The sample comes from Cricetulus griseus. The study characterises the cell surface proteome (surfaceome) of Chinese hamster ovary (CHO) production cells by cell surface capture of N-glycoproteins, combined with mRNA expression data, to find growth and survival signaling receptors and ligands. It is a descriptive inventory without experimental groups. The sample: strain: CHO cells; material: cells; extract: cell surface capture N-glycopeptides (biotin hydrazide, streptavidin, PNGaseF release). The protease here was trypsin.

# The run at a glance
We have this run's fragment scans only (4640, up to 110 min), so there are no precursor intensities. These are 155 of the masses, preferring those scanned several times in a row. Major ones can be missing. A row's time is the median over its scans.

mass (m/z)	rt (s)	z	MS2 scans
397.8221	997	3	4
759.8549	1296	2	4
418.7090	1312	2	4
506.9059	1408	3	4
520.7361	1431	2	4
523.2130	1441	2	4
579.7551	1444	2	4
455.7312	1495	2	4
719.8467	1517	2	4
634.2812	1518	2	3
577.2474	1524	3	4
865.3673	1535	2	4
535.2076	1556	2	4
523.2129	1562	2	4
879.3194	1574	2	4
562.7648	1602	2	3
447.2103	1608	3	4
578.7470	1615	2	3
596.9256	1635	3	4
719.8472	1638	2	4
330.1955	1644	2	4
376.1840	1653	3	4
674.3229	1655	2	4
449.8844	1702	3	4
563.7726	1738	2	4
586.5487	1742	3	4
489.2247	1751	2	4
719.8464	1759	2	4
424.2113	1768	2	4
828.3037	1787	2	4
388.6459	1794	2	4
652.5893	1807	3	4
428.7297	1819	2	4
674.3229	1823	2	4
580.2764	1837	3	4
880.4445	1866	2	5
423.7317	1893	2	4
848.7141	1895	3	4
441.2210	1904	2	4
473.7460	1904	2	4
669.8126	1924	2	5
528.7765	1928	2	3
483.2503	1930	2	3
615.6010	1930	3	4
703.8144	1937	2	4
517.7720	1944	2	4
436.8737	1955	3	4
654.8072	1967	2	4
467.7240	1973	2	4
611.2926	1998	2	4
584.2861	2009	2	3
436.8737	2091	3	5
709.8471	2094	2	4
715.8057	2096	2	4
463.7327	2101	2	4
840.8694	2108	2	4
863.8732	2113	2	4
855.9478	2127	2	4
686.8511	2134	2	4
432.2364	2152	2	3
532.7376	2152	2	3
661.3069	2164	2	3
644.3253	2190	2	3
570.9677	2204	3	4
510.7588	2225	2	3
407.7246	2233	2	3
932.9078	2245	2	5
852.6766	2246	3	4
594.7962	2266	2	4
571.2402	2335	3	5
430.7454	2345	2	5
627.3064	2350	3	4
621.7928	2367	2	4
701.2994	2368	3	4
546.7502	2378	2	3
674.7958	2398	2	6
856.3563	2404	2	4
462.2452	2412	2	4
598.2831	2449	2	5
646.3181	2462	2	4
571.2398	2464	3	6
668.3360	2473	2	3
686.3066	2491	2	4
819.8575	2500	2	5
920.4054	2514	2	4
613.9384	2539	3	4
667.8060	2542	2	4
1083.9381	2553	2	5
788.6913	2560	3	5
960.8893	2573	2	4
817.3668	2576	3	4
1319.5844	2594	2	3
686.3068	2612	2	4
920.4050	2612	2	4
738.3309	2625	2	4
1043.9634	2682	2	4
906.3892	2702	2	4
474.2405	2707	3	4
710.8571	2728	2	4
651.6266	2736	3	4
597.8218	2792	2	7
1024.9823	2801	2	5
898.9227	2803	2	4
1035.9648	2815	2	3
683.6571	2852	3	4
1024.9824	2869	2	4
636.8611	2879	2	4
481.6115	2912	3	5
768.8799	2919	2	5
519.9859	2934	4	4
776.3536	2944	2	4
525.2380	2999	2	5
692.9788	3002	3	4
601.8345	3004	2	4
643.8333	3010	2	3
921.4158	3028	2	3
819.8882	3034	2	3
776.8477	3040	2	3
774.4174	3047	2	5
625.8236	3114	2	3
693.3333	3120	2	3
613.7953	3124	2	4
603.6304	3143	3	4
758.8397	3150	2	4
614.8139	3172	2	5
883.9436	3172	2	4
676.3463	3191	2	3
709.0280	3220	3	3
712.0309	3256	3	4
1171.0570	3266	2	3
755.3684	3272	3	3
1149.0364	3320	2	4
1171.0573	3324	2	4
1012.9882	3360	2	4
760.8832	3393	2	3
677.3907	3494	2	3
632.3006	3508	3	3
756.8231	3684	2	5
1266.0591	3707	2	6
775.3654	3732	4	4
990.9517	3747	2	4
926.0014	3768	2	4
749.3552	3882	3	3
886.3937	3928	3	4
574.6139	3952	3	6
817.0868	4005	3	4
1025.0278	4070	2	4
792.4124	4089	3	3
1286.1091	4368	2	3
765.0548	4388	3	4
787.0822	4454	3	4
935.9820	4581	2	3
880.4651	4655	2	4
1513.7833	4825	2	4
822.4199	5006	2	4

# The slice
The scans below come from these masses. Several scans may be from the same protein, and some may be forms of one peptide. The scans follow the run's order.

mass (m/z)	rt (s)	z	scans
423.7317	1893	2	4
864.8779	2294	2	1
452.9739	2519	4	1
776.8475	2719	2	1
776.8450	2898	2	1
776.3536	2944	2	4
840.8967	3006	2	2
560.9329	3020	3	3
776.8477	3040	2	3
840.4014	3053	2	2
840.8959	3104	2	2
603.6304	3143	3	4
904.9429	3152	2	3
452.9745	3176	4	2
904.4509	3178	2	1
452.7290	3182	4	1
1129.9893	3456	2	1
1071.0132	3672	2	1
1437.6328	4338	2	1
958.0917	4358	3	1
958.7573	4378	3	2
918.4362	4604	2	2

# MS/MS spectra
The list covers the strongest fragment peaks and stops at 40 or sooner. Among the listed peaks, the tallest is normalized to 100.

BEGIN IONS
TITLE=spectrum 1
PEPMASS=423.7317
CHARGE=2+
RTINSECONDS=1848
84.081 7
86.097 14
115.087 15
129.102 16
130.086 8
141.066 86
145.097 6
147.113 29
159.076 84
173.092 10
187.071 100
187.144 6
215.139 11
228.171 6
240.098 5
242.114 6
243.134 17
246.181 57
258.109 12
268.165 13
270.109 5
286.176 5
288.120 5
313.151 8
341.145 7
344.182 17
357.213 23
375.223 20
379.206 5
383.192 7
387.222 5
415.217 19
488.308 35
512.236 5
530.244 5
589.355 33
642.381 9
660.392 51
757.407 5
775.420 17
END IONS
Proposed sequence: AN[Deamidated]ATIEVK
Match confidence: 99%
Peak labels: 84.081 [imm(K-NH3)], 86.097 [imm(L/I)], 129.102 [y(1)-H2O], 130.086 [y(1)-NH3], 145.097 [internal-AT-CO], 147.113 [y(1)], 159.076 [a(2)], 173.092 [internal-AT], 187.071 [b(2)], 187.144 [internal-TI-CO], 215.139 [internal-TI], 228.171 [y(2)-H2O], 240.098 [b(3)-H2O], 243.134 [internal-IE], 246.181 [y(2)], 258.109 [b(3)], 270.109 [internal-N[Deamidated]AT-H2O], 286.176 [y(5)-H2O^2+], 288.120 [internal-N[Deamidated]AT], 341.145 [b(4)-H2O], 344.182 [internal-TIE], 357.213 [y(3)-H2O], 375.223 [y(3)], 379.206 [y(7)-H2O^2+], 415.217 [precursor-NH3^2+], 488.308 [y(4)], 589.355 [y(5)], 642.381 [y(6)-H2O], 660.392 [y(6)], 757.407 [y(7)-H2O], 775.420 [y(7)]

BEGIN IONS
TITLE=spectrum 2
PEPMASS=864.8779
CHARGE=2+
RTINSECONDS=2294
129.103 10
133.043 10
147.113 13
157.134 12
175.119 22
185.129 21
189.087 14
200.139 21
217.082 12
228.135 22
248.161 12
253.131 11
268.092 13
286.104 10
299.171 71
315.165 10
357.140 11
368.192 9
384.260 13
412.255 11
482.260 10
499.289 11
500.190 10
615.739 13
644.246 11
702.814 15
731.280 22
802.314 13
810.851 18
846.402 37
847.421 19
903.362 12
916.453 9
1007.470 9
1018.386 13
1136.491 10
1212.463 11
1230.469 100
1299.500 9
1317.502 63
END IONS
Proposed sequence: ALNISPNDTASGSC[+58.0055]SPH
Match confidence: 90%
Peak labels: 157.134 [a(2)], 185.129 [b(2)], 189.087 [internal-DT-CO], 200.139 [internal-LN-CO], 217.082 [internal-DT], 228.135 [internal-LN], 253.131 [y(2)], 299.171 [b(3)], 315.165 [internal-NIS], 384.260 [a(4)], 412.255 [b(4)], 482.260 [b(5)-NH3], 499.289 [b(5)], 615.739 [y(12)^2+], 1212.463 [y(12)-H2O], 1230.469 [y(12)], 1299.500 [y(13)-H2O], 1317.502 [y(13)]

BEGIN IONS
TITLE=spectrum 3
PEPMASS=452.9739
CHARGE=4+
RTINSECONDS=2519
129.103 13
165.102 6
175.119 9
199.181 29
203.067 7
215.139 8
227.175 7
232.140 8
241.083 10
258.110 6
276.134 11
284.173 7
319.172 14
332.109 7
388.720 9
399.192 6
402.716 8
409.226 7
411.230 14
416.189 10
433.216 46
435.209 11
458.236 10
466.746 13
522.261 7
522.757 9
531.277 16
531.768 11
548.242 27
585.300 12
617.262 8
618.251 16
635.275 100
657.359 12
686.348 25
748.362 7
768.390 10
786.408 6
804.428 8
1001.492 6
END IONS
Proposed sequence: KKEN[Deamidated]GVFQEISN[Deamidated]NSGR
Match confidence: 98%
Peak labels: 129.103 [b(2)^2+], 175.119 [y(1)], 203.067 [internal-SN[Deamidated]], 232.140 [y(2)], 258.110 [internal-QE], 276.134 [internal-FQ], 319.172 [y(3)], 402.716 [b(7)^2+], 416.189 [y(4)-NH3], 433.216 [y(4)], 458.236 [b(8)-NH3^2+], 466.746 [b(8)^2+], 522.261 [b(9)-H2O^2+], 522.757 [b(9)-NH3^2+], 548.242 [y(5)], 617.262 [y(6)-H2O], 618.251 [y(6)-NH3], 635.275 [y(6)], 657.359 [b(6)], 748.362 [y(7)], 786.408 [b(7)-H2O], 804.428 [b(7)]

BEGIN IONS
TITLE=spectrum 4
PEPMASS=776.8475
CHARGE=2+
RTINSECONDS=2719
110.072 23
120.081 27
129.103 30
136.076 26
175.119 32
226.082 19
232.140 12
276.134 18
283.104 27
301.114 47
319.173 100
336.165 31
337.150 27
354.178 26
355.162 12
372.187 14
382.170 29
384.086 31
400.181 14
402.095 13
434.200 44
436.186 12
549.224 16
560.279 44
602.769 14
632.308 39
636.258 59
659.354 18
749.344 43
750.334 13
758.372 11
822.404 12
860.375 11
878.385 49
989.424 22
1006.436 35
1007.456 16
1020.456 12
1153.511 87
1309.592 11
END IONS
Against scan 3, the neutral mass is about 256.19 Da lighter. The peaks in common include that scan's y(1), y(2) and y(3).
Proposed sequence: ENGVFQEISN[Deamidated]N[Deamidated]SGR
Match confidence: 99%
Peak labels: 120.081 [imm(F)], 175.119 [y(1)], 226.082 [b(2)-H2O], 232.140 [y(2)], 276.134 [internal-FQ], 283.104 [b(3)-H2O], 301.114 [b(3)], 319.173 [y(3)], 372.187 [a(4)], 382.170 [b(4)-H2O], 400.181 [b(4)], 434.200 [y(4)], 549.224 [y(5)], 636.258 [y(6)], 749.344 [y(7)], 860.375 [y(8)-H2O], 878.385 [y(8)], 989.424 [y(9)-NH3], 1006.436 [y(9)], 1153.511 [y(10)], 1309.592 [y(12)]

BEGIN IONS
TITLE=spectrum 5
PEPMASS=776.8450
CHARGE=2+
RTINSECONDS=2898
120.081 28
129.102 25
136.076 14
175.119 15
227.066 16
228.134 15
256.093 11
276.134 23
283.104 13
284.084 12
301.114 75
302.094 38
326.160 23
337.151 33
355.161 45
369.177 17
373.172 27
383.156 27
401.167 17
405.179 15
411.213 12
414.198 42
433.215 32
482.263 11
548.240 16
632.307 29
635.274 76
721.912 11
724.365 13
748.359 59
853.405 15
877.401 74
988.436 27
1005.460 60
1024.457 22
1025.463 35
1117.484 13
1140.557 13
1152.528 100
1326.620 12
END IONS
Compared with scan 3, the neutral mass is about 256.19 Da lighter. Shared peaks include scan 3's y(1), y(4), y(6) and y(7). Moved by the same mass: scan 3's b(6) to 401.167 (b(4) here), b(7) to 548.240 (b(5) here).
Proposed sequence: EN[Deamidated]GVFQEISN[Deamidated]NSGR
Match confidence: 85%
Also possible: another sequence or form, 15%
Peak labels: 120.081 [imm(F)], 175.119 [y(1)], 227.066 [b(2)-H2O], 276.134 [internal-FQ], 284.084 [b(3)-H2O], 373.172 [a(4)], 383.156 [b(4)-H2O], 401.167 [b(4)], 405.179 [internal-FQE], 433.215 [y(4)], 548.240 [b(5)], 635.274 [y(6)], 748.359 [y(7)], 877.401 [y(8)], 1005.460 [b(9)], 1152.528 [y(10)]

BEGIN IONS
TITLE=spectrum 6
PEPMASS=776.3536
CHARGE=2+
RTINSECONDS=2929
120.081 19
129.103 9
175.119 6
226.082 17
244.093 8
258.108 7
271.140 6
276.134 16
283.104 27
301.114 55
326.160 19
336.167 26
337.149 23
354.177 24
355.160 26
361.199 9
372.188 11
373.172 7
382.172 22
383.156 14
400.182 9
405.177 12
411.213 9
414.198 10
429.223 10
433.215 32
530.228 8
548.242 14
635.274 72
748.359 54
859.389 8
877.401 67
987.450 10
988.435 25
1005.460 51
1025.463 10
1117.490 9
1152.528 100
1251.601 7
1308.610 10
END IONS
Relative to scan 5, this peptide measures about 0.98 Da lighter. Shared peaks include that scan's y(1), y(4), y(6), y(7), y(8) and y(10). Shifted by that mass: that scan's b(4) to 400.182.
Proposed sequence: ENGVFQEISN[Deamidated]NSGR
Match confidence: 98%
Peak labels: 120.081 [imm(F)], 175.119 [y(1)], 226.082 [b(2)-H2O], 244.093 [b(2)], 258.108 [internal-QE], 271.140 [internal-NGV], 276.134 [internal-FQ], 283.104 [b(3)-H2O], 301.114 [b(3)], 372.188 [a(4)], 382.172 [b(4)-H2O], 383.156 [b(4)-NH3], 400.182 [b(4)], 405.177 [internal-FQE], 433.215 [y(4)], 530.228 [b(5)-NH3], 548.242 [y(5)], 635.274 [y(6)], 748.359 [y(7)], 859.389 [y(8)-H2O], 877.401 [y(8)], 987.450 [b(9)-NH3], 988.435 [y(9)-NH3], 1005.460 [y(9)], 1152.528 [y(10)], 1251.601 [y(11)], 1308.610 [y(12)]

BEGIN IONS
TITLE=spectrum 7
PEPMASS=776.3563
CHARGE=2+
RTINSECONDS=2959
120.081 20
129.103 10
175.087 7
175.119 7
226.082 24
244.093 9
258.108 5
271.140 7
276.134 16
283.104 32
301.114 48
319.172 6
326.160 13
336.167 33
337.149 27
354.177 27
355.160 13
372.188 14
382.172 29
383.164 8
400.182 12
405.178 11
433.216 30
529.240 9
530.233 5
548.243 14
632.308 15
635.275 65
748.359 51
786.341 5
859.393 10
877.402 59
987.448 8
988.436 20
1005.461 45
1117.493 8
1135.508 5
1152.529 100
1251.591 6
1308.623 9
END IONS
The same precursor as scan 6. Shared peaks include that scan's y(5), y(6), y(7), y(8), y(9), y(10), y(11) and y(12).
Proposed sequence: ENGVFQEISN[Deamidated]NSGR
Match confidence: 95%
Peak labels: 120.081 [imm(F)], 175.119 [y(1)], 226.082 [b(2)-H2O], 244.093 [b(2)], 258.108 [internal-QE], 271.140 [internal-NGV], 276.134 [internal-FQ], 283.104 [b(3)-H2O], 301.114 [b(3)], 319.172 [y(3)], 372.188 [a(4)], 382.172 [b(4)-H2O], 400.182 [b(4)], 405.178 [internal-FQE], 433.216 [y(4)], 529.240 [b(5)-H2O], 548.243 [y(5)], 635.275 [y(6)], 748.359 [y(7)], 786.341 [b(7)-H2O], 859.393 [y(8)-H2O], 877.402 [y(8)], 987.448 [b(9)-NH3], 988.436 [y(9)-NH3], 1005.461 [y(9)], 1135.508 [y(10)-NH3], 1152.529 [y(10)], 1251.591 [y(11)], 1308.623 [y(12)]

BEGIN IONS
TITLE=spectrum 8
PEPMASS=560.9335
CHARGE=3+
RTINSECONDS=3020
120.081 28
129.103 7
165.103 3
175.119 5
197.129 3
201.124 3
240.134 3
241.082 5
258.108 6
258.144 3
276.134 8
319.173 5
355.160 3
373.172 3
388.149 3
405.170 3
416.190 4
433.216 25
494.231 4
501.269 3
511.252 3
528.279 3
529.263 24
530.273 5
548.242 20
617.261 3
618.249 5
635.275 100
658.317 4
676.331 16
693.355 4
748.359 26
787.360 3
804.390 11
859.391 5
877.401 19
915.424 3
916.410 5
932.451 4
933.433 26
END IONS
Relative to scan 3, the neutral mass is about 128.09 Da lighter. Recurring here: scan 3's y(1), y(3), y(4), y(5), y(6) and y(7). Shifted by that mass: that scan's b(6) to 529.263 (b(5) here), b(7) to 676.331 (b(6) here).
Proposed sequence: KEN[Deamidated]GVFQEISN[Deamidated]NSGR
Match confidence: 95%
Peak labels: 120.081 [imm(F)], 175.119 [y(1)], 201.124 [internal-IS], 240.134 [b(2)-H2O], 258.108 [internal-QE], 258.144 [b(2)], 276.134 [internal-FQ], 319.173 [y(3)], 355.160 [b(3)-H2O], 373.172 [b(3)], 416.190 [y(4)-NH3], 433.216 [y(4)], 494.231 [y(9)-H2O^2+], 501.269 [a(5)], 511.252 [b(5)-H2O], 529.263 [b(5)], 548.242 [y(5)], 617.261 [y(6)-H2O], 618.249 [y(6)-NH3], 635.275 [y(6)], 658.317 [b(6)-H2O], 676.331 [b(6)], 748.359 [y(7)], 787.360 [b(7)-NH3], 804.390 [b(7)], 859.391 [y(8)-H2O], 877.401 [y(8)], 915.424 [b(8)-H2O], 916.410 [b(8)-NH3], 933.433 [b(8)]

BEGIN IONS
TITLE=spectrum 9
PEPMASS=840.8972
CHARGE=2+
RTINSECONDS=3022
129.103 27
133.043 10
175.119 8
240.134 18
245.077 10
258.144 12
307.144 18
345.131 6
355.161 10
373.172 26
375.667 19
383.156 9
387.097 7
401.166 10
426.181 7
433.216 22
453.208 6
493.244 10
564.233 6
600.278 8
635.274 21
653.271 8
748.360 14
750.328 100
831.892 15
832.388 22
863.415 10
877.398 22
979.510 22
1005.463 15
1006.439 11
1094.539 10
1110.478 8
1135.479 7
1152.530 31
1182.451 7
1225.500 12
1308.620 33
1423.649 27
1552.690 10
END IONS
The same neutral mass as scan 8, at another charge and at about the same time. The peaks in common include that scan's b(2), b(3), y(1), y(4), y(6), y(7) and y(8).
Proposed sequence: KEN[Deamidated]GVFQEISN[Deamidated]NSGR
Match confidence: 98%
Peak labels: 175.119 [y(1)], 240.134 [b(2)-H2O], 245.077 [internal-EN[Deamidated]], 258.144 [b(2)], 355.161 [b(3)-H2O], 373.172 [b(3)], 401.166 [internal-EN[Deamidated]GV], 433.216 [y(4)], 635.274 [y(6)], 748.360 [y(7)], 831.892 [precursor-H2O^2+], 832.388 [precursor-NH3^2+], 877.398 [y(8)], 1005.463 [y(9)], 1152.530 [y(10)], 1308.620 [y(12)], 1423.649 [y(13)], 1552.690 [y(14)]

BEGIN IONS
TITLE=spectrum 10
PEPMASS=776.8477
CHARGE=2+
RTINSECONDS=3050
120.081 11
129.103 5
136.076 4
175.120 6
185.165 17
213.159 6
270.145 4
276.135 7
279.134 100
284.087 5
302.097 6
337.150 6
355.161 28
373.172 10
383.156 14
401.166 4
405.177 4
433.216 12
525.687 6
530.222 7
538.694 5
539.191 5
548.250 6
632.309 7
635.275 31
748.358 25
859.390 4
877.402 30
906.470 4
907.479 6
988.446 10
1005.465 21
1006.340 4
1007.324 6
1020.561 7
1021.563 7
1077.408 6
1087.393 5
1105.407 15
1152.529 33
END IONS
Same precursor as scan 5, but 3 min later. Recurring here: scan 5's b(4), y(1), y(4), y(6), y(7), y(8) and y(10).
Proposed sequence: EN[Deamidated]GVFQEISN[Deamidated]NSGR
Match confidence: 95%
Peak labels: 120.081 [imm(F)], 175.120 [y(1)], 276.135 [internal-FQ], 284.087 [b(3)-H2O], 302.097 [b(3)], 373.172 [a(4)], 383.156 [b(4)-H2O], 401.166 [b(4)], 405.177 [internal-FQE], 433.216 [y(4)], 530.222 [b(5)-H2O], 635.275 [y(6)], 748.358 [y(7)], 859.390 [y(8)-H2O], 877.402 [y(8)], 1152.529 [y(10)]

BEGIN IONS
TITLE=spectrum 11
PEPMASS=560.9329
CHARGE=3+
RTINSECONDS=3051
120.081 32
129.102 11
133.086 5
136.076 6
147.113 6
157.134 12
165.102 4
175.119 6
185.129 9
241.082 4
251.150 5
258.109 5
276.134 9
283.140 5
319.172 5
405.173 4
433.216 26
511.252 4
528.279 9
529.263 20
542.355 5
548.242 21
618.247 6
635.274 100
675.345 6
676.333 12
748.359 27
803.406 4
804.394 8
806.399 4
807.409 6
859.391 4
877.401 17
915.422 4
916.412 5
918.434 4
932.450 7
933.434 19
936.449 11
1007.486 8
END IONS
The same precursor as scan 8. The peaks in common include scan 8's b(8), y(1), y(3), y(4), y(5), y(6), y(7) and y(8).
Proposed sequence: KEN[Deamidated]GVFQEISN[Deamidated]NSGR
Match confidence: 85%
Also possible: KEN[Deamidated]GVFQEISNN[Deamidated]SGR, 5%
Positional isomers that this scan does not fully resolve.
Peak labels, taking the likeliest candidate: 120.081 [imm(F)], 175.119 [y(1)], 258.109 [internal-QE], 276.134 [internal-FQ], 319.172 [y(3)], 433.216 [y(4)], 511.252 [b(5)-H2O], 529.263 [b(5)], 548.242 [y(5)], 618.247 [y(6)-NH3], 635.274 [y(6)], 676.333 [b(6)], 748.359 [y(7)], 804.394 [b(7)], 859.391 [y(8)-H2O], 877.401 [y(8)], 915.422 [b(8)-H2O], 916.412 [b(8)-NH3], 933.434 [b(8)]

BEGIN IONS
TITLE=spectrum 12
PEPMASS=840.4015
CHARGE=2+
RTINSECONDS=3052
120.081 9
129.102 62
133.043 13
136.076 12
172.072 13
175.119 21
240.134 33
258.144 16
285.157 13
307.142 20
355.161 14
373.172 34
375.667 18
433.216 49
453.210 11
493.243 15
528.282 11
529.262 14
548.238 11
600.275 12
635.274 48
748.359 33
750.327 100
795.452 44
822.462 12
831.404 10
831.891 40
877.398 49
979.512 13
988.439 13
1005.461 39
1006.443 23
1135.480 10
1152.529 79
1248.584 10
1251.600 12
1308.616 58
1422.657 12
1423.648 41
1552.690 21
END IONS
Compared with scan 11, the neutral mass is about 0.99 Da lighter. Recurring here: that scan's y(1), y(4), y(5), y(6), y(7) and y(8). Moved by the same mass: scan 11's b(5) to 528.282.
Proposed sequence: KENGVFQEISN[Deamidated]NSGR
Match confidence: 98%
Peak labels: 120.081 [imm(F)], 172.072 [internal-NG], 175.119 [y(1)], 240.134 [b(2)-H2O], 258.144 [b(2)], 355.161 [b(3)-NH3], 433.216 [y(4)], 528.282 [b(5)], 548.238 [y(5)], 635.274 [y(6)], 748.359 [y(7)], 831.404 [precursor-H2O^2+], 831.891 [precursor-NH3^2+], 877.398 [y(8)], 988.439 [y(9)-NH3], 1005.461 [y(9)], 1152.529 [y(10)], 1251.600 [y(11)], 1308.616 [y(12)], 1422.657 [y(13)]

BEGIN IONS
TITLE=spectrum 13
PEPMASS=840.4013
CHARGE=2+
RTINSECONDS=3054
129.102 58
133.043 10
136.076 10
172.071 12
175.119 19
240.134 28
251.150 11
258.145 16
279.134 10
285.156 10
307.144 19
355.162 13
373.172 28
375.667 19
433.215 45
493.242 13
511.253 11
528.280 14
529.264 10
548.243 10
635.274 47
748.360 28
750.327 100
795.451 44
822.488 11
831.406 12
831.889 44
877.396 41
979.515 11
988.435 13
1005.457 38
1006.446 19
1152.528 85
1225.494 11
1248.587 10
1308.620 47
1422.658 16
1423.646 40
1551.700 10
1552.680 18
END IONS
The same precursor as scan 12 and at about the same time. Shared peaks include that scan's y(5), y(6), y(7), y(8), y(9), y(10), y(12) and y(13).
Proposed sequence: KENGVFQEISN[Deamidated]NSGR
Match confidence: 98%
Peak labels: 172.071 [internal-NG], 175.119 [y(1)], 240.134 [b(2)-H2O], 258.145 [b(2)], 355.162 [b(3)-NH3], 433.215 [y(4)], 511.253 [b(5)-NH3], 528.280 [b(5)], 548.243 [y(5)], 635.274 [y(6)], 748.360 [y(7)], 831.406 [precursor-H2O^2+], 831.889 [precursor-NH3^2+], 877.396 [y(8)], 988.435 [y(9)-NH3], 1005.457 [y(9)], 1152.528 [y(10)], 1308.620 [y(12)], 1422.658 [y(13)], 1551.700 [y(14)]

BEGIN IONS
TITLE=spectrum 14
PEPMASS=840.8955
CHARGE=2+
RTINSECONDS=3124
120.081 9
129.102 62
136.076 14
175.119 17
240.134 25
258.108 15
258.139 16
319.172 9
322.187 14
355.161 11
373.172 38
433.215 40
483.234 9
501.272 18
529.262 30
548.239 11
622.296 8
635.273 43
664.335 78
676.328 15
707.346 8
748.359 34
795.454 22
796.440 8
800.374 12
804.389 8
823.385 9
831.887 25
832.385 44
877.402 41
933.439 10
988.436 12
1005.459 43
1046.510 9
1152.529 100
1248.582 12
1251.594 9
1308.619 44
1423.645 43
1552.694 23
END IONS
The same neutral mass as scan 11, at another charge. Shared peaks include that scan's b(8), y(1), y(3), y(4), y(5), y(6), y(7) and y(8).
Proposed sequence: KEN[Deamidated]GVFQEISN[Deamidated]NSGR
Match confidence: 99%
Peak labels: 120.081 [imm(F)], 175.119 [y(1)], 240.134 [b(2)-H2O], 258.108 [internal-QE], 319.172 [y(3)], 355.161 [b(3)-H2O], 373.172 [b(3)], 433.215 [y(4)], 529.262 [b(5)], 548.239 [y(5)], 635.273 [y(6)], 676.328 [b(6)], 748.359 [y(7)], 804.389 [b(7)], 831.887 [precursor-H2O^2+], 832.385 [precursor-NH3^2+], 877.402 [y(8)], 933.439 [b(8)], 988.436 [y(9)-NH3], 1005.459 [y(9)], 1046.510 [b(9)], 1152.529 [y(10)], 1248.582 [b(11)], 1251.594 [y(11)], 1308.619 [y(12)], 1423.645 [y(13)], 1552.694 [y(14)]

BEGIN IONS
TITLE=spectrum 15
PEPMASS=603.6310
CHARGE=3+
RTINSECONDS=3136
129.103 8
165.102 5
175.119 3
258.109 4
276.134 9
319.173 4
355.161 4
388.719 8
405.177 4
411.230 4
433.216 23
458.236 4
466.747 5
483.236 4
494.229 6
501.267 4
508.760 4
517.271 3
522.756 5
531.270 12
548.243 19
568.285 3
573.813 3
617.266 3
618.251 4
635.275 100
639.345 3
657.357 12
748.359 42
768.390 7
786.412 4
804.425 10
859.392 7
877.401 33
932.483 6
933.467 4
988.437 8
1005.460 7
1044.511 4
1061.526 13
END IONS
The same neutral mass as scan 3, at another charge, but 10 min later. The peaks in common include that scan's b(7), b(8)^2+, y(1), y(3), y(4), y(5), y(6) and y(7).
Proposed sequence: KKEN[Deamidated]GVFQEISN[Deamidated]NSGR
Match confidence: 85%
Also possible: another sequence or form, 15%
Peak labels: 129.103 [b(2)^2+], 175.119 [y(1)], 258.109 [internal-QE], 276.134 [internal-FQ], 319.173 [y(3)], 405.177 [internal-FQE], 433.216 [y(4)], 458.236 [b(8)-NH3^2+], 466.747 [b(8)^2+], 494.229 [y(9)-H2O^2+], 501.267 [b(4)], 522.756 [b(9)-NH3^2+], 531.270 [b(9)^2+], 548.243 [y(5)], 617.266 [y(6)-H2O], 618.251 [y(6)-NH3], 635.275 [y(6)], 639.345 [b(6)-H2O], 657.357 [b(6)], 748.359 [y(7)], 786.412 [b(7)-H2O], 804.425 [b(7)], 859.392 [y(8)-H2O], 877.401 [y(8)], 932.483 [b(8)], 988.437 [y(9)-NH3], 1005.460 [y(9)], 1061.526 [b(9)]

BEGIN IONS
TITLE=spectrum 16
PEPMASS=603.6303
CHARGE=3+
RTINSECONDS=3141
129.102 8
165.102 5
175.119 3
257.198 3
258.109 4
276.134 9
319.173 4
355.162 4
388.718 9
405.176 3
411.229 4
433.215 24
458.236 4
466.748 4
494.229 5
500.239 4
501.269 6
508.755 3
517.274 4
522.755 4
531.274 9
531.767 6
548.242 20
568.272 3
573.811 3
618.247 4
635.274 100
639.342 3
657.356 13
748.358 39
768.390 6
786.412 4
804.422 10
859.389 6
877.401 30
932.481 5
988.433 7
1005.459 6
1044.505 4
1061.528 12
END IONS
Same precursor as scan 15 and at about the same time. The peaks in common include that scan's y(1), y(3), y(4), y(5), y(6), y(7), y(8) and y(9).
Proposed sequence: KKEN[Deamidated]GVFQEISN[Deamidated]NSGR
Match confidence: 70%
Also possible: another sequence or form, 30%
Peak labels: 129.102 [b(2)^2+], 175.119 [y(1)], 257.198 [b(2)], 258.109 [internal-QE], 276.134 [internal-FQ], 319.173 [y(3)], 405.176 [internal-FQE], 433.215 [y(4)], 458.236 [b(8)-NH3^2+], 466.748 [b(8)^2+], 494.229 [y(9)-H2O^2+], 501.269 [b(4)], 522.755 [b(9)-NH3^2+], 531.274 [b(9)^2+], 548.242 [y(5)], 618.247 [y(6)-NH3], 635.274 [y(6)], 639.342 [b(6)-H2O], 657.356 [b(6)], 748.358 [y(7)], 786.412 [b(7)-H2O], 804.422 [b(7)], 859.389 [y(8)-H2O], 877.401 [y(8)], 932.481 [b(8)], 988.433 [y(9)-NH3], 1005.459 [y(9)], 1044.505 [b(9)-NH3], 1061.528 [b(9)]

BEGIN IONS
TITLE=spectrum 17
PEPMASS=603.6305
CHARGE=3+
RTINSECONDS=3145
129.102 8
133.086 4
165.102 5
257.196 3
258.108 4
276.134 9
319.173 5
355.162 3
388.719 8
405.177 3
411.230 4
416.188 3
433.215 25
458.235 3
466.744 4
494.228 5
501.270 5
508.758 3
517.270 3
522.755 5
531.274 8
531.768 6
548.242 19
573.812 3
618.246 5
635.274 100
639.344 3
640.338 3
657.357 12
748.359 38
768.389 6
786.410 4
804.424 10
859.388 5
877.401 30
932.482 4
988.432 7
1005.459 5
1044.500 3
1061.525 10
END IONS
Same precursor as scan 15 and at about the same time. The peaks in common include scan 15's b(9), y(3), y(4), y(5), y(6), y(7), y(8) and y(9).
Proposed sequence: KKEN[Deamidated]GVFQEISN[Deamidated]NSGR
Match confidence: 65%
Also possible: another sequence or form, 35%
Peak labels: 129.102 [b(2)^2+], 257.196 [b(2)], 258.108 [internal-QE], 276.134 [internal-FQ], 319.173 [y(3)], 405.177 [internal-FQE], 416.188 [y(4)-NH3], 433.215 [y(4)], 458.235 [b(8)-NH3^2+], 466.744 [b(8)^2+], 494.228 [y(9)-H2O^2+], 501.270 [b(4)], 522.755 [b(9)-NH3^2+], 548.242 [y(5)], 618.246 [y(6)-NH3], 635.274 [y(6)], 639.344 [b(6)-H2O], 657.357 [b(6)], 748.359 [y(7)], 786.410 [b(7)-H2O], 804.424 [b(7)], 859.388 [y(8)-H2O], 877.401 [y(8)], 932.482 [b(8)], 988.432 [y(9)-NH3], 1005.459 [y(9)], 1044.500 [b(9)-NH3], 1061.525 [b(9)]

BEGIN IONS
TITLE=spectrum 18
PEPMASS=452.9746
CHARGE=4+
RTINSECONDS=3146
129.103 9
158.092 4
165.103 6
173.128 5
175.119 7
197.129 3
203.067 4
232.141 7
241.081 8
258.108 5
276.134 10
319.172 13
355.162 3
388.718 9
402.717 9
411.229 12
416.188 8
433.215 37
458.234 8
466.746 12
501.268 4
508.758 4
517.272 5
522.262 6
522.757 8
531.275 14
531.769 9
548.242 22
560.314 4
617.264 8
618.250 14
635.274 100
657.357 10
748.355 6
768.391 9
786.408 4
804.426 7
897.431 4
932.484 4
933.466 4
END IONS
Same neutral mass as scan 15, in a different charge state and at about the same time. Recurring here: that scan's b(8), b(8)^2+, y(1), y(3), y(4), y(5), y(6) and y(7).
Proposed sequence: KKEN[Deamidated]GVFQEISN[Deamidated]NSGR
Match confidence: 95%
Peak labels: 129.103 [b(2)^2+], 158.092 [y(1)-NH3], 175.119 [y(1)], 203.067 [internal-SN[Deamidated]], 232.141 [y(2)], 258.108 [internal-QE], 276.134 [internal-FQ], 319.172 [y(3)], 402.717 [b(7)^2+], 416.188 [y(4)-NH3], 433.215 [y(4)], 458.234 [b(8)-NH3^2+], 466.746 [b(8)^2+], 501.268 [b(4)], 522.262 [b(9)-H2O^2+], 522.757 [b(9)-NH3^2+], 548.242 [y(5)], 617.264 [y(6)-H2O], 618.250 [y(6)-NH3], 635.274 [y(6)], 657.357 [b(6)], 748.355 [y(7)], 786.408 [b(7)-H2O], 804.426 [b(7)], 932.484 [b(8)]

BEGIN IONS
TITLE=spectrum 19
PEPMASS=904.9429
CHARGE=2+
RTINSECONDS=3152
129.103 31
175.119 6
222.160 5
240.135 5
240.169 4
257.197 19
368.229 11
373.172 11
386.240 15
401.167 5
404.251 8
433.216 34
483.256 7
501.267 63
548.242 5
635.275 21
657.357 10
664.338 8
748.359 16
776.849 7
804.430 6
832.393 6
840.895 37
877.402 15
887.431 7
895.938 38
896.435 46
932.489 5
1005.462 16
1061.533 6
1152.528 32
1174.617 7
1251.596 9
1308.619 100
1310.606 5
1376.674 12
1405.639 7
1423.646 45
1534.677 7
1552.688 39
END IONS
Same neutral mass as scan 15, in a different charge state and at about the same time. The peaks in common include scan 15's b(9), y(1), y(4), y(5), y(6), y(7), y(8) and y(9).
Proposed sequence: KKEN[Deamidated]GVFQEISN[Deamidated]NSGR
Match confidence: 99%
Peak labels: 175.119 [y(1)], 240.169 [b(2)-NH3], 257.197 [b(2)], 368.229 [b(3)-H2O], 373.172 [internal-KEN[Deamidated]], 386.240 [b(3)], 401.167 [internal-EN[Deamidated]GV], 433.216 [y(4)], 483.256 [b(4)-H2O], 501.267 [b(4)], 548.242 [y(5)], 635.275 [y(6)], 657.357 [b(6)], 748.359 [y(7)], 776.849 [y(14)^2+], 804.430 [b(7)], 840.895 [y(15)^2+], 877.402 [y(8)], 895.938 [precursor-H2O^2+], 896.435 [precursor-NH3^2+], 932.489 [b(8)], 1005.462 [y(9)], 1061.533 [b(9)], 1152.528 [y(10)], 1174.617 [b(10)], 1251.596 [y(11)], 1308.619 [y(12)], 1376.674 [b(12)], 1405.639 [y(13)-H2O], 1423.646 [y(13)], 1534.677 [y(14)-H2O], 1552.688 [y(14)]

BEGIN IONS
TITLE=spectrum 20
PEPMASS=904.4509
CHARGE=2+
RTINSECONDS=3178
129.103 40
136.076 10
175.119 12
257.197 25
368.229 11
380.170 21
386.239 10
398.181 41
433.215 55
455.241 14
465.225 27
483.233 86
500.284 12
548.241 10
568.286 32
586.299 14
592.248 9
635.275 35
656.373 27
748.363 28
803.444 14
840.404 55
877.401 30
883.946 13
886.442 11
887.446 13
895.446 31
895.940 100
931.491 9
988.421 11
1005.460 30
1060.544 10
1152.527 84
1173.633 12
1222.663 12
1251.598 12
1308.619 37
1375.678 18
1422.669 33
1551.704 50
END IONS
Relative to scan 3, this peptide measures about 0.98 Da lighter. The peaks in common include that scan's y(1), y(4), y(5), y(6) and y(7). Moved by the same mass: scan 3's b(6) to 656.373, b(7) to 803.444.
Proposed sequence: KKENGVFQEISN[Deamidated]NSGR
Match confidence: 99%
Peak labels: 175.119 [y(1)], 257.197 [b(2)], 368.229 [b(3)-H2O], 386.239 [b(3)], 433.215 [y(4)], 500.284 [b(4)], 548.241 [y(5)], 635.275 [y(6)], 656.373 [b(6)], 748.363 [y(7)], 803.444 [b(7)], 840.404 [y(15)^2+], 877.401 [y(8)], 895.446 [precursor-H2O^2+], 895.940 [precursor-NH3^2+], 931.491 [b(8)], 1005.460 [y(9)], 1060.544 [b(9)], 1152.527 [y(10)], 1173.633 [b(10)], 1251.598 [y(11)], 1308.619 [y(12)], 1375.678 [b(12)], 1422.669 [y(13)], 1551.704 [y(14)]

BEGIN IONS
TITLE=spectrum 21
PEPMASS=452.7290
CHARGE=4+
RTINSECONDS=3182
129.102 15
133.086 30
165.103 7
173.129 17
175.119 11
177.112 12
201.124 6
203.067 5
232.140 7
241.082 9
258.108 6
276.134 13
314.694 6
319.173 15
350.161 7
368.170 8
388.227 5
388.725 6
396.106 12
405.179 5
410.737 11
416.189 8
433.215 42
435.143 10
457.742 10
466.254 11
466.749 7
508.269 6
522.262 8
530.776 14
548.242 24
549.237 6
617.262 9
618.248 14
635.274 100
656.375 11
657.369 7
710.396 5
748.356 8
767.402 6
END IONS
The same neutral mass as scan 20, in a different charge state and at about the same time. The peaks in common include scan 20's b(6), y(1), y(4), y(5), y(6) and y(7).
Proposed sequence: KKENGVFQEISN[Deamidated]NSGR
Match confidence: 95%
Peak labels: 129.102 [b(2)^2+], 173.129 [internal-IS-CO], 175.119 [y(1)], 201.124 [internal-IS], 203.067 [internal-SN[Deamidated]], 232.140 [y(2)], 258.108 [internal-QE], 276.134 [internal-FQ], 319.173 [y(3)], 405.179 [internal-FQE], 416.189 [y(4)-NH3], 433.215 [y(4)], 457.742 [b(8)-NH3^2+], 466.254 [b(8)^2+], 522.262 [b(9)-NH3^2+], 530.776 [b(9)^2+], 548.242 [y(5)], 617.262 [y(6)-H2O], 618.248 [y(6)-NH3], 635.274 [y(6)], 656.375 [b(6)], 748.356 [y(7)]

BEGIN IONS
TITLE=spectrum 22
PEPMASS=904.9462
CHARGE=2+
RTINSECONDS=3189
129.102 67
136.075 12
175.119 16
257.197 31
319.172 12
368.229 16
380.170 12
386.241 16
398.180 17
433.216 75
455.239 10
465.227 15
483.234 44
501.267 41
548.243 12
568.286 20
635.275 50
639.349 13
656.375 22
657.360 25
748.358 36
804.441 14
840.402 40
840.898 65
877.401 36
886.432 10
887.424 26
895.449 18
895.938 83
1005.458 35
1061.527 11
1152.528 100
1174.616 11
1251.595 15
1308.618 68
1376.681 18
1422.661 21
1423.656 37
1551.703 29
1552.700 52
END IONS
Same precursor as scan 19. The peaks in common include that scan's y(8), y(9), y(10), y(11), y(12), y(13), y(14) and y(15)^2+.
Proposed sequence: KKEN[Deamidated]GVFQEISN[Deamidated]NSGR
Match confidence: 98%
Peak labels: 175.119 [y(1)], 257.197 [b(2)], 319.172 [y(3)], 368.229 [b(3)-H2O], 386.241 [b(3)], 433.216 [y(4)], 501.267 [b(4)], 548.243 [y(5)], 635.275 [y(6)], 639.349 [b(6)-H2O], 657.360 [b(6)], 748.358 [y(7)], 840.898 [y(15)^2+], 877.401 [y(8)], 895.938 [precursor-H2O^2+], 1005.458 [y(9)], 1061.527 [b(9)], 1152.528 [y(10)], 1174.616 [b(10)], 1251.595 [y(11)], 1308.618 [y(12)], 1376.681 [b(12)], 1423.656 [y(13)], 1552.700 [y(14)]

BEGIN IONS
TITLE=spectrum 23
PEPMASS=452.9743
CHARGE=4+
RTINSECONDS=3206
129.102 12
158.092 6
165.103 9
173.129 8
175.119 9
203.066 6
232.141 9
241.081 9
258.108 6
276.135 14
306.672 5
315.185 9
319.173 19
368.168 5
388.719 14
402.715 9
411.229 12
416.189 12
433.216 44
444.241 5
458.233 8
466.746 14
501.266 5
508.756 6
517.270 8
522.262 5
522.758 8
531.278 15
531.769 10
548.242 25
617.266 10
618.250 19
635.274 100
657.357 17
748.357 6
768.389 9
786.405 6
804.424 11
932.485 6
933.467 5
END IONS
Same precursor as scan 18. Shared peaks include scan 18's b(8)^2+, y(1), y(2), y(3), y(4), y(5), y(6) and y(7).
Proposed sequence: KKEN[Deamidated]GVFQEISN[Deamidated]NSGR
Match confidence: 95%
Peak labels: 129.102 [b(2)^2+], 158.092 [y(1)-NH3], 175.119 [y(1)], 203.066 [internal-SN[Deamidated]], 232.141 [y(2)], 258.108 [internal-QE], 276.135 [internal-FQ], 319.173 [y(3)], 402.715 [b(7)^2+], 416.189 [y(4)-NH3], 433.216 [y(4)], 458.233 [b(8)-NH3^2+], 466.746 [b(8)^2+], 501.266 [b(4)], 522.262 [b(9)-H2O^2+], 522.758 [b(9)-NH3^2+], 548.242 [y(5)], 617.266 [y(6)-H2O], 618.250 [y(6)-NH3], 635.274 [y(6)], 657.357 [b(6)], 748.357 [y(7)], 804.424 [b(7)], 932.485 [b(8)]

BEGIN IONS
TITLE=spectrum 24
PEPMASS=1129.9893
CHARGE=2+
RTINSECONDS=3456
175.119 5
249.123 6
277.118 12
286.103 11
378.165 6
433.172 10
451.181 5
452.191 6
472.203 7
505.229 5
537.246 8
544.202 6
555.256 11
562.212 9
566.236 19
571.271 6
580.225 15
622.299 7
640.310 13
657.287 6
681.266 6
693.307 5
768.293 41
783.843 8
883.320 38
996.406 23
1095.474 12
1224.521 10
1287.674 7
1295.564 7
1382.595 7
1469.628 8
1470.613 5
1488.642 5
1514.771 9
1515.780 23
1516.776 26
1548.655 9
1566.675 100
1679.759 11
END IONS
Proposed sequence: N[+0.9840]STFELPSSAEVLN[+0.9840]SNSSC[+58.0055]GR
Match confidence: 85%
Also possible: another sequence or form, 15%
Peak labels: 175.119 [y(1)], 249.123 [internal-TF], 277.118 [internal-FE], 286.103 [b(3)-H2O], 378.165 [internal-TFE], 433.172 [b(4)-H2O], 451.181 [b(4)], 472.203 [internal-PSSAE], 562.212 [b(5)-H2O], 571.271 [internal-PSSAEV], 580.225 [b(5)], 681.266 [y(6)], 693.307 [b(6)], 768.293 [y(7)], 783.843 [y(15)^2+], 883.320 [y(8)], 996.406 [y(9)], 1095.474 [y(10)], 1224.521 [y(11)], 1295.564 [y(12)], 1382.595 [y(13)], 1469.628 [y(14)], 1548.655 [y(15)-H2O], 1566.675 [y(15)], 1679.759 [y(16)]

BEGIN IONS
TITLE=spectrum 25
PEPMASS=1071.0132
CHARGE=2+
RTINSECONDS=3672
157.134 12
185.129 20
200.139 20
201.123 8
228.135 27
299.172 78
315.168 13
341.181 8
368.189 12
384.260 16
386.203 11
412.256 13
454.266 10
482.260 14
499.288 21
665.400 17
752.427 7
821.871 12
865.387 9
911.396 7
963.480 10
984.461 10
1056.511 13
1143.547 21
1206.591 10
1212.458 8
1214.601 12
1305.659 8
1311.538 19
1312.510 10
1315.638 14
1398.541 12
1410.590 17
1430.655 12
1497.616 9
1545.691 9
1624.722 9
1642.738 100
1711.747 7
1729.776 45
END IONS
Against scan 2, the neutral mass is about 412.27 Da heavier. The peaks in common include scan 2's b(2), b(3), b(4) and b(5). Shifted by that mass, divided by the ion's charge: that scan's y(2) to 665.400 (y(6) here), y(12) to 1642.738 (y(16) here), y(12)^2+ to 821.871 (y(16)^2+ here), y(13) to 1729.776 (y(17) here).
Proposed sequence: ALNISPNDTASGSC[+58.0055]SPHVVTL
Match confidence: 90%
Peak labels: 157.134 [a(2)], 185.129 [b(2)], 200.139 [internal-LN-CO], 201.123 [internal-IS], 228.135 [internal-LN], 299.172 [b(3)], 315.168 [internal-NIS], 384.260 [a(4)], 412.256 [b(4)], 482.260 [b(5)-NH3], 499.288 [b(5)], 665.400 [y(6)], 752.427 [y(7)], 821.871 [y(16)^2+], 865.387 [y(17)^2+], 1545.691 [y(15)], 1624.722 [y(16)-H2O], 1642.738 [y(16)], 1711.747 [y(17)-H2O], 1729.776 [y(17)]

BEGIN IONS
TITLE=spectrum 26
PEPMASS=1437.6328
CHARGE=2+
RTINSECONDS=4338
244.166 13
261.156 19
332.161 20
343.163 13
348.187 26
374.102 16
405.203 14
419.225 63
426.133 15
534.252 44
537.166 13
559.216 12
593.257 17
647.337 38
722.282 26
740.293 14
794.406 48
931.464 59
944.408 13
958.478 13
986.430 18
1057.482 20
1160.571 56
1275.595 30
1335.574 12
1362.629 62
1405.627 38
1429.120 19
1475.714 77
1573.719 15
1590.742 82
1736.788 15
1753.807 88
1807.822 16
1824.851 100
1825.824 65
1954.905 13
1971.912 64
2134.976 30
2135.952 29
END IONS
Proposed sequence: YSVQDM[Oxidation]YFAYN[Deamidated]LSDTQHFLN[Deamidated]ASNK
Match confidence: 99%
Peak labels: 261.156 [y(2)], 332.161 [b(3)-H2O], 343.163 [internal-VQD], 348.187 [y(3)], 419.225 [y(4)], 426.133 [internal-DM[Oxidation]Y], 534.252 [y(5)], 593.257 [b(5)], 647.337 [y(6)], 722.282 [b(6)-H2O], 740.293 [b(6)], 794.406 [y(7)], 931.464 [y(8)], 986.430 [b(8)-CH4SO], 1160.571 [y(10)], 1275.595 [y(11)], 1362.629 [y(12)], 1405.627 [precursor-CH4SO^2+], 1429.120 [precursor-NH3^2+], 1475.714 [y(13)], 1573.719 [y(14)-NH3], 1590.742 [y(14)], 1736.788 [y(15)-NH3], 1753.807 [y(15)], 1807.822 [y(16)-NH3], 1824.851 [y(16)], 1971.912 [y(17)], 2134.976 [y(18)]

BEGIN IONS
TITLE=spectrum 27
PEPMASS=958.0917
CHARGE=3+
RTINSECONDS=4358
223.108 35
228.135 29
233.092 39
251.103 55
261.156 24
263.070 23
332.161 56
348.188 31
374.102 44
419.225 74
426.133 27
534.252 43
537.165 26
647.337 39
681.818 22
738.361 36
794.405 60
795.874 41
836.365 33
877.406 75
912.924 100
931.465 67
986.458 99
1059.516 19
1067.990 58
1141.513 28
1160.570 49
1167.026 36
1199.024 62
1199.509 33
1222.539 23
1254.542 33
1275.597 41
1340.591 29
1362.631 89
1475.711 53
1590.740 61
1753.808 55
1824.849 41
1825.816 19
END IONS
Compared with scan 26, the neutral mass is about 2.00 Da lighter. Recurring here: scan 26's y(2), y(3) and y(4).
Proposed sequence: YSVQDM[Oxidation]YFAYNLSDTQHFLNASNK
Match confidence: 60%
Also possible: another sequence or form, 40%
Peak labels: 223.108 [a(2)], 233.092 [b(2)-H2O], 251.103 [b(2)], 261.156 [y(2)], 332.161 [b(3)-H2O], 348.188 [y(3)], 419.225 [y(4)], 1254.542 [b(21)-NH3^2+]

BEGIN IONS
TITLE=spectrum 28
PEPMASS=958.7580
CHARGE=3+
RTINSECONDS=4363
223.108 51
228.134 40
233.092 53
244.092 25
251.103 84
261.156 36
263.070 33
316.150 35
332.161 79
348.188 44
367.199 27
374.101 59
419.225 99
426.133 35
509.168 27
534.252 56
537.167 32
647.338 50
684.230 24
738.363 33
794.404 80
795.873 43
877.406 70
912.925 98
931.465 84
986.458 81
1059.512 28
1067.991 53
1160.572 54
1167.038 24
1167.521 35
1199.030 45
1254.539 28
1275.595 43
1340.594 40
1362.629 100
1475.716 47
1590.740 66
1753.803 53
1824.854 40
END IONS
Same neutral mass as scan 26, in a different charge state and at about the same time. Shared peaks include scan 26's y(8), y(10), y(11), y(12), y(13), y(14), y(15) and y(16).
Proposed sequence: YSVQDM[Oxidation]YFAYN[Deamidated]LSDTQHFLN[Deamidated]ASNK
Match confidence: 99%
Peak labels: 223.108 [a(2)], 228.134 [internal-VQ], 233.092 [b(2)-H2O], 244.092 [internal-QD], 251.103 [b(2)], 261.156 [y(2)], 263.070 [internal-DM[Oxidation]], 316.150 [internal-N[Deamidated]LS], 332.161 [b(3)-H2O], 348.188 [y(3)], 419.225 [y(4)], 426.133 [internal-DM[Oxidation]Y], 534.252 [y(5)], 647.338 [y(6)], 738.363 [y(13)^2+], 794.404 [y(7)], 795.873 [y(14)^2+], 877.406 [y(15)^2+], 912.925 [y(16)^2+], 931.465 [y(8)], 986.458 [y(17)^2+], 1067.991 [y(18)^2+], 1160.572 [y(10)], 1199.030 [y(20)^2+], 1254.539 [y(21)-NH3^2+], 1275.595 [y(11)], 1362.629 [y(12)], 1475.716 [y(13)], 1590.740 [y(14)], 1753.803 [y(15)], 1824.854 [y(16)]

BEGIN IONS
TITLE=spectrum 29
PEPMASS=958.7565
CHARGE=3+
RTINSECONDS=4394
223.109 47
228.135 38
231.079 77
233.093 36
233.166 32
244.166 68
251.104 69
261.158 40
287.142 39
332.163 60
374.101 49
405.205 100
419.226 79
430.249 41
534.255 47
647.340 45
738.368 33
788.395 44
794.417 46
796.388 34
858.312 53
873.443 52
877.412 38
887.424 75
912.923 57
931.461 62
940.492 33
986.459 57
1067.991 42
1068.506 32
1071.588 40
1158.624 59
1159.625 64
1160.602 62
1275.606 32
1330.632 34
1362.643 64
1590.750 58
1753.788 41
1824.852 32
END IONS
The same neutral mass as scan 26, at another charge. Recurring here: that scan's y(6), y(7), y(8), y(11), y(12), y(14), y(15) and y(16).
Proposed sequence: YSVQDM[Oxidation]YFAYN[Deamidated]LSDTQHFLN[Deamidated]ASNK
Match confidence: 98%
Peak labels: 223.109 [a(2)], 228.135 [internal-VQ], 233.093 [b(2)-H2O], 251.104 [b(2)], 261.158 [y(2)], 332.163 [b(3)-H2O], 419.226 [y(4)], 534.255 [y(5)], 647.340 [y(6)], 738.368 [y(13)^2+], 794.417 [y(7)], 877.412 [y(15)^2+], 912.923 [y(16)^2+], 931.461 [y(8)], 986.459 [y(17)^2+], 1067.991 [y(18)^2+], 1275.606 [y(11)], 1362.643 [y(12)], 1590.750 [y(14)], 1753.788 [y(15)], 1824.852 [y(16)]

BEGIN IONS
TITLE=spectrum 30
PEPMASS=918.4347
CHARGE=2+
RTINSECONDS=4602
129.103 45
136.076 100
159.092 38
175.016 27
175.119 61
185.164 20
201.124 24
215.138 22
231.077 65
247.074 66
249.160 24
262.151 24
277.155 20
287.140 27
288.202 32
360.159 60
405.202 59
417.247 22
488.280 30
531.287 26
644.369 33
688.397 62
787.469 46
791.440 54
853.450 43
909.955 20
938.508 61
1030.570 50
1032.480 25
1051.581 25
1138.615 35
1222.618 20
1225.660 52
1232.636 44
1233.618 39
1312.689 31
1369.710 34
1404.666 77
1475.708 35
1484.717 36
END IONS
Proposed sequence: FGM[Oxidation]N[Deamidated]GSSSLFFLQEVR
Match confidence: 98%
Peak labels: 175.119 [y(1)], 531.287 [y(4)], 644.369 [y(5)], 791.440 [y(6)], 938.508 [y(7)], 1138.615 [y(9)], 1225.660 [y(10)], 1312.689 [y(11)], 1369.710 [y(12)]

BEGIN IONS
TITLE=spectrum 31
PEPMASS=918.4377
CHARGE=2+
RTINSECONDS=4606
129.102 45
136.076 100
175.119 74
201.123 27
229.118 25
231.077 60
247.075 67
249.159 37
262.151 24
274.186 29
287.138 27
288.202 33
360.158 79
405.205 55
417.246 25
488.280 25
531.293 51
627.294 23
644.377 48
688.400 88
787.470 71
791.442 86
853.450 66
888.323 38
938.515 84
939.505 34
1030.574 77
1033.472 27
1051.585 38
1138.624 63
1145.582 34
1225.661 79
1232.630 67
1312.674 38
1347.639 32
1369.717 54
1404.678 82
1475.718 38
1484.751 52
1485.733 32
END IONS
Same precursor as scan 30 and at about the same time. Recurring here: that scan's y(4), y(5), y(6), y(7), y(9), y(10), y(11) and y(12).
Proposed sequence: FGM[Oxidation]N[Deamidated]GSSSLFFLQEVR
Match confidence: 90%
Peak labels: 175.119 [y(1)], 274.186 [y(2)], 531.293 [y(4)], 644.377 [y(5)], 791.442 [y(6)], 938.515 [y(7)], 1051.585 [y(8)], 1138.624 [y(9)], 1225.661 [y(10)], 1312.674 [y(11)], 1369.717 [y(12)], 1484.751 [y(13)]
Likely co-fragmented peptide: MDLAGDSDGWVSLAELR, 2+, precursor 917.94. Ions: 247.075 [b(2)], 288.202 [y(2)], 360.158 [b(3)], 417.246 [y(3)], 488.280 [y(4)], 688.400 [y(6)], 787.470 [y(7)], 1030.574 [y(9)], 1232.630 [y(11)], 1404.678 [y(13)], 1475.718 [y(14)]

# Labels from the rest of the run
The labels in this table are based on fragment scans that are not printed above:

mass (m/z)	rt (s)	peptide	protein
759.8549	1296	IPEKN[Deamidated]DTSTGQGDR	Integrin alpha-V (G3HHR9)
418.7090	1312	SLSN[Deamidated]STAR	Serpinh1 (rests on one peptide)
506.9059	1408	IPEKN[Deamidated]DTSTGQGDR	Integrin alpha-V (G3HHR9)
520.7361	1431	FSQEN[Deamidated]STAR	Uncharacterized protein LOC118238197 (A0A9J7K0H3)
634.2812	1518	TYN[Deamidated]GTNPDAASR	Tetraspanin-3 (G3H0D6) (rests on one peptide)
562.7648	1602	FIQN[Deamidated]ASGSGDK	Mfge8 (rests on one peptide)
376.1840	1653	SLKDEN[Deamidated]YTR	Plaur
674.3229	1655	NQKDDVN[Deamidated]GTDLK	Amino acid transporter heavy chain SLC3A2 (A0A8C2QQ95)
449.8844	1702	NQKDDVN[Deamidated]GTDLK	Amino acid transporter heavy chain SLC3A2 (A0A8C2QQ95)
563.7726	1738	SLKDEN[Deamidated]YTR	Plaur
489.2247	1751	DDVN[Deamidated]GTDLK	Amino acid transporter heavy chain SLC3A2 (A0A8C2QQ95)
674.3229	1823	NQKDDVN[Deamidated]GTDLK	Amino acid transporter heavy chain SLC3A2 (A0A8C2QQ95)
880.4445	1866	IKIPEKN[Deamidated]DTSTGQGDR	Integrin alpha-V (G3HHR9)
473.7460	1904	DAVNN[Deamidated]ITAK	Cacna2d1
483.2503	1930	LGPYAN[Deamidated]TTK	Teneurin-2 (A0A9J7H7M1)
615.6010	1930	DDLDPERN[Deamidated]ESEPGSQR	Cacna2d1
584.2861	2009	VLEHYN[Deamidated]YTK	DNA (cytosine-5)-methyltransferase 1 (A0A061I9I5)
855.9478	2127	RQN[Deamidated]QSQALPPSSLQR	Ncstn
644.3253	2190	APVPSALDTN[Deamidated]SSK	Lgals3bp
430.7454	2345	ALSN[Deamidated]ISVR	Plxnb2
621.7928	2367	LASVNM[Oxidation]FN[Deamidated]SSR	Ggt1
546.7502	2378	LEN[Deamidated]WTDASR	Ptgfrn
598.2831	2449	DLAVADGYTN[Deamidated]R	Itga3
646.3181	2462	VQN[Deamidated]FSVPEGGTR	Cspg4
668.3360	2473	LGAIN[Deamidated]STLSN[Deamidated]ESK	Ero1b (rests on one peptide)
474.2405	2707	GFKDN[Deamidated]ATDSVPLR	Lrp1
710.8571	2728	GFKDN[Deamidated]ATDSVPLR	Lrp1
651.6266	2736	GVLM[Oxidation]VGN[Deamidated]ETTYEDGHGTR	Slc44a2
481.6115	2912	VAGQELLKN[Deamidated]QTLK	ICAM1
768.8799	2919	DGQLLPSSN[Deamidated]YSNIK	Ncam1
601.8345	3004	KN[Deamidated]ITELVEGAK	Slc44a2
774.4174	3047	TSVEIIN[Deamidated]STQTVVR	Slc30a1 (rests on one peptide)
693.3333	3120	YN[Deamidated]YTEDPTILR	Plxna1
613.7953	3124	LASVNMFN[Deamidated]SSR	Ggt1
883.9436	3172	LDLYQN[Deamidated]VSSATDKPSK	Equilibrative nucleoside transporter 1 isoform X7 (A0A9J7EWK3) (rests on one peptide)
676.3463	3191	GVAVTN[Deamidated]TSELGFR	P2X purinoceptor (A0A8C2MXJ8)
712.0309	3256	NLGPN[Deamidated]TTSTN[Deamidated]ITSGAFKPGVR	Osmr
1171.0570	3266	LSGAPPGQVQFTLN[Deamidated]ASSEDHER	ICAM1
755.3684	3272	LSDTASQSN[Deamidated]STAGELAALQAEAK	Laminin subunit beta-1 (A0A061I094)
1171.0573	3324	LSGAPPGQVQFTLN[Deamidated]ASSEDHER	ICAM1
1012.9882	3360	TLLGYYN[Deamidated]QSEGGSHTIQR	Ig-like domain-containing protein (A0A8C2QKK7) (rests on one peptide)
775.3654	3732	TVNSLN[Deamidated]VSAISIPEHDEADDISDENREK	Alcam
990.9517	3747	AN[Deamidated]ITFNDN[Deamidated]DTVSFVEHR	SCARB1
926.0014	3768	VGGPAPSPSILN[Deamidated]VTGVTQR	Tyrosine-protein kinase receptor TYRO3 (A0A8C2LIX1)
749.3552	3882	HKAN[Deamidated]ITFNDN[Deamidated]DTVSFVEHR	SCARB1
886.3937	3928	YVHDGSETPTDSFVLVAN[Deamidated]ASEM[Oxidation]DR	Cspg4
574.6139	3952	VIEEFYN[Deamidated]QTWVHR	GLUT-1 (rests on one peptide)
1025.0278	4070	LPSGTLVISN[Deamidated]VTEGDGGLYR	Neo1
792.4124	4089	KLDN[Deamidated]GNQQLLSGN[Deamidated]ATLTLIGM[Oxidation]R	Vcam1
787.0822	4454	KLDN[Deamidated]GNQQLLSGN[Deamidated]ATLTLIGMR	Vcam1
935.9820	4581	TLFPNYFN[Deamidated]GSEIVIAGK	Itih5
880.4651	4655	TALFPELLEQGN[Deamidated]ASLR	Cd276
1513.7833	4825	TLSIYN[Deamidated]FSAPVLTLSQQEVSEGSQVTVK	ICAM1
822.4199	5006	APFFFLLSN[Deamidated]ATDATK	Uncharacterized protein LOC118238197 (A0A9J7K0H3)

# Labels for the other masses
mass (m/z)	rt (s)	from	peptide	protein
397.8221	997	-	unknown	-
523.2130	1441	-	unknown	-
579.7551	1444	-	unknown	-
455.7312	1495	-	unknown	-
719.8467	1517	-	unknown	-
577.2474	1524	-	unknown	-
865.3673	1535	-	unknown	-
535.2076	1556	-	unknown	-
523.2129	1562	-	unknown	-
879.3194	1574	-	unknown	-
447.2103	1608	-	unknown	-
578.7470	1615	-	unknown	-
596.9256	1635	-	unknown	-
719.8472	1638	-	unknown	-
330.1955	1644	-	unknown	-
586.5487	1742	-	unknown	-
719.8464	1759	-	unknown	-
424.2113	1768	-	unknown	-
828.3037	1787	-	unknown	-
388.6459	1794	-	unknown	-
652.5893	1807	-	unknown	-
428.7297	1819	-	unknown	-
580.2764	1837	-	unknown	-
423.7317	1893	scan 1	AN[Deamidated]ATIEVK	Nptn
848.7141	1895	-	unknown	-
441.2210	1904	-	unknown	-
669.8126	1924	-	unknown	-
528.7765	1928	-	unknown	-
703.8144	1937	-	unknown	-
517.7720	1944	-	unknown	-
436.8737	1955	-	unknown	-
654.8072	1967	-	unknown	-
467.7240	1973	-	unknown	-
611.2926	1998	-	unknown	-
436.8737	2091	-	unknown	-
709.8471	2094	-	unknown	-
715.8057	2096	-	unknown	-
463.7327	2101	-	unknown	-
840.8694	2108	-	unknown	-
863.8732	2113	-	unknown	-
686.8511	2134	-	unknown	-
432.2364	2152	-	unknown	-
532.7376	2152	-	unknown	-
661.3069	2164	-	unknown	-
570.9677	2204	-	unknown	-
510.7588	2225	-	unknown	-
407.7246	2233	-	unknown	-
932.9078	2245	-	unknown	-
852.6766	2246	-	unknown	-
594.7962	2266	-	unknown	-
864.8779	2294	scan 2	ALNISPNDTASGSC[+58.0055]SPH	LAMP1
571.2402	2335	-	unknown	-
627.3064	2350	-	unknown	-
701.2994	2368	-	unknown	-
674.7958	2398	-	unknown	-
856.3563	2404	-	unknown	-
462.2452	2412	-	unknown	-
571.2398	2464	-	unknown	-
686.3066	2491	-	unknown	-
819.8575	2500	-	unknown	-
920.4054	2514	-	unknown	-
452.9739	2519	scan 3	KKEN[Deamidated]GVFQEISN[Deamidated]NSGR	Nptn
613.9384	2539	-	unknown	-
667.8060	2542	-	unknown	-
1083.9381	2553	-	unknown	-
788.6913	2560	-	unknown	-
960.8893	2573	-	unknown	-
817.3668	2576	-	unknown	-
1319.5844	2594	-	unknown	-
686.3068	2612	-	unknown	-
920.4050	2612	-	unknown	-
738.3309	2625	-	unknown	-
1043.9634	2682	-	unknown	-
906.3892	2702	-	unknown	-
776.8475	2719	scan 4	ENGVFQEISN[Deamidated]N[Deamidated]SGR	Nptn
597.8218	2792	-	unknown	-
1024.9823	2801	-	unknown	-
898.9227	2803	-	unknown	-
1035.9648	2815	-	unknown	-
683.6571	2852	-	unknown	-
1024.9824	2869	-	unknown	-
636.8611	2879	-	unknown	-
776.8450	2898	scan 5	EN[Deamidated]GVFQEISN[Deamidated]NSGR	Nptn
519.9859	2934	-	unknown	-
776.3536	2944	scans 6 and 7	ENGVFQEISN[Deamidated]NSGR	Nptn
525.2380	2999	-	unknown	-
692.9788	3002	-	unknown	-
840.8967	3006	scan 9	KEN[Deamidated]GVFQEISN[Deamidated]NSGR	Nptn
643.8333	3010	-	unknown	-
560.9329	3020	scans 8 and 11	KEN[Deamidated]GVFQEISN[Deamidated]NSGR	Nptn
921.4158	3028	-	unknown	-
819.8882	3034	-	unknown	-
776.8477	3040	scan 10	EN[Deamidated]GVFQEISN[Deamidated]NSGR	Nptn
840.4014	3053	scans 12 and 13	KENGVFQEISN[Deamidated]NSGR	Nptn
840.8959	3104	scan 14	KEN[Deamidated]GVFQEISN[Deamidated]NSGR	Nptn
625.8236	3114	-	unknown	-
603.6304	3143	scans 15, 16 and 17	KKEN[Deamidated]GVFQEISN[Deamidated]NSGR	Nptn
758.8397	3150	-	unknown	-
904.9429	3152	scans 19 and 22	KKEN[Deamidated]GVFQEISN[Deamidated]NSGR	Nptn
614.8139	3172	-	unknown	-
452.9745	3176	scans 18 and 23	KKEN[Deamidated]GVFQEISN[Deamidated]NSGR	Nptn
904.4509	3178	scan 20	KKENGVFQEISN[Deamidated]NSGR	Nptn
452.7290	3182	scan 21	KKENGVFQEISN[Deamidated]NSGR	Nptn
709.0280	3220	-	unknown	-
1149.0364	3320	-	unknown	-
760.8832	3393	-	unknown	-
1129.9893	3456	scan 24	N[+0.9840]STFELPSSAEVLN[+0.9840]SNSSC[+58.0055]GR	LAMP1
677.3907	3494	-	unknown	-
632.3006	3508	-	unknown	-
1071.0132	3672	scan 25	ALNISPNDTASGSC[+58.0055]SPHVVTL	LAMP1
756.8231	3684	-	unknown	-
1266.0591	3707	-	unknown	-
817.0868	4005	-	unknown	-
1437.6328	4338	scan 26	YSVQDM[Oxidation]YFAYN[Deamidated]LSDTQHFLN[Deamidated]ASNK	LAMP1
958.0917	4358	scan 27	YSVQDM[Oxidation]YFAYNLSDTQHFLNASNK (uncertain)	LAMP1, if the peptide is right
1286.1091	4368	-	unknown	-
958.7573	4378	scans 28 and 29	YSVQDM[Oxidation]YFAYN[Deamidated]LSDTQHFLN[Deamidated]ASNK	LAMP1
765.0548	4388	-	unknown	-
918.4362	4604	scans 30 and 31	FGM[Oxidation]N[Deamidated]GSSSLFFLQEVR	LAMP1

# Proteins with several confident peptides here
- Scans 1, 3, 4, 5, 6, 7, 8, 9, 10, 11, 12, 13, 14, 15, 18, 19, 20, 21, 22 and 23: 4 peptides of Neuroplastin (Nptn, A0A8C2M5G9). These scans cover residues 227-234 and 272-287 of its 397 residues. Scans 16 and 17 may belong here too.
- Scans 2, 24, 25, 26, 28, 29, 30 and 31: 5 peptides of Lysosome-associated membrane glycoprotein 1 (LAMP1, P49129). These scans cover residues 57-77, 106-129, 247-267 and 280-295 of its 407 residues. Scan 27 may belong here too.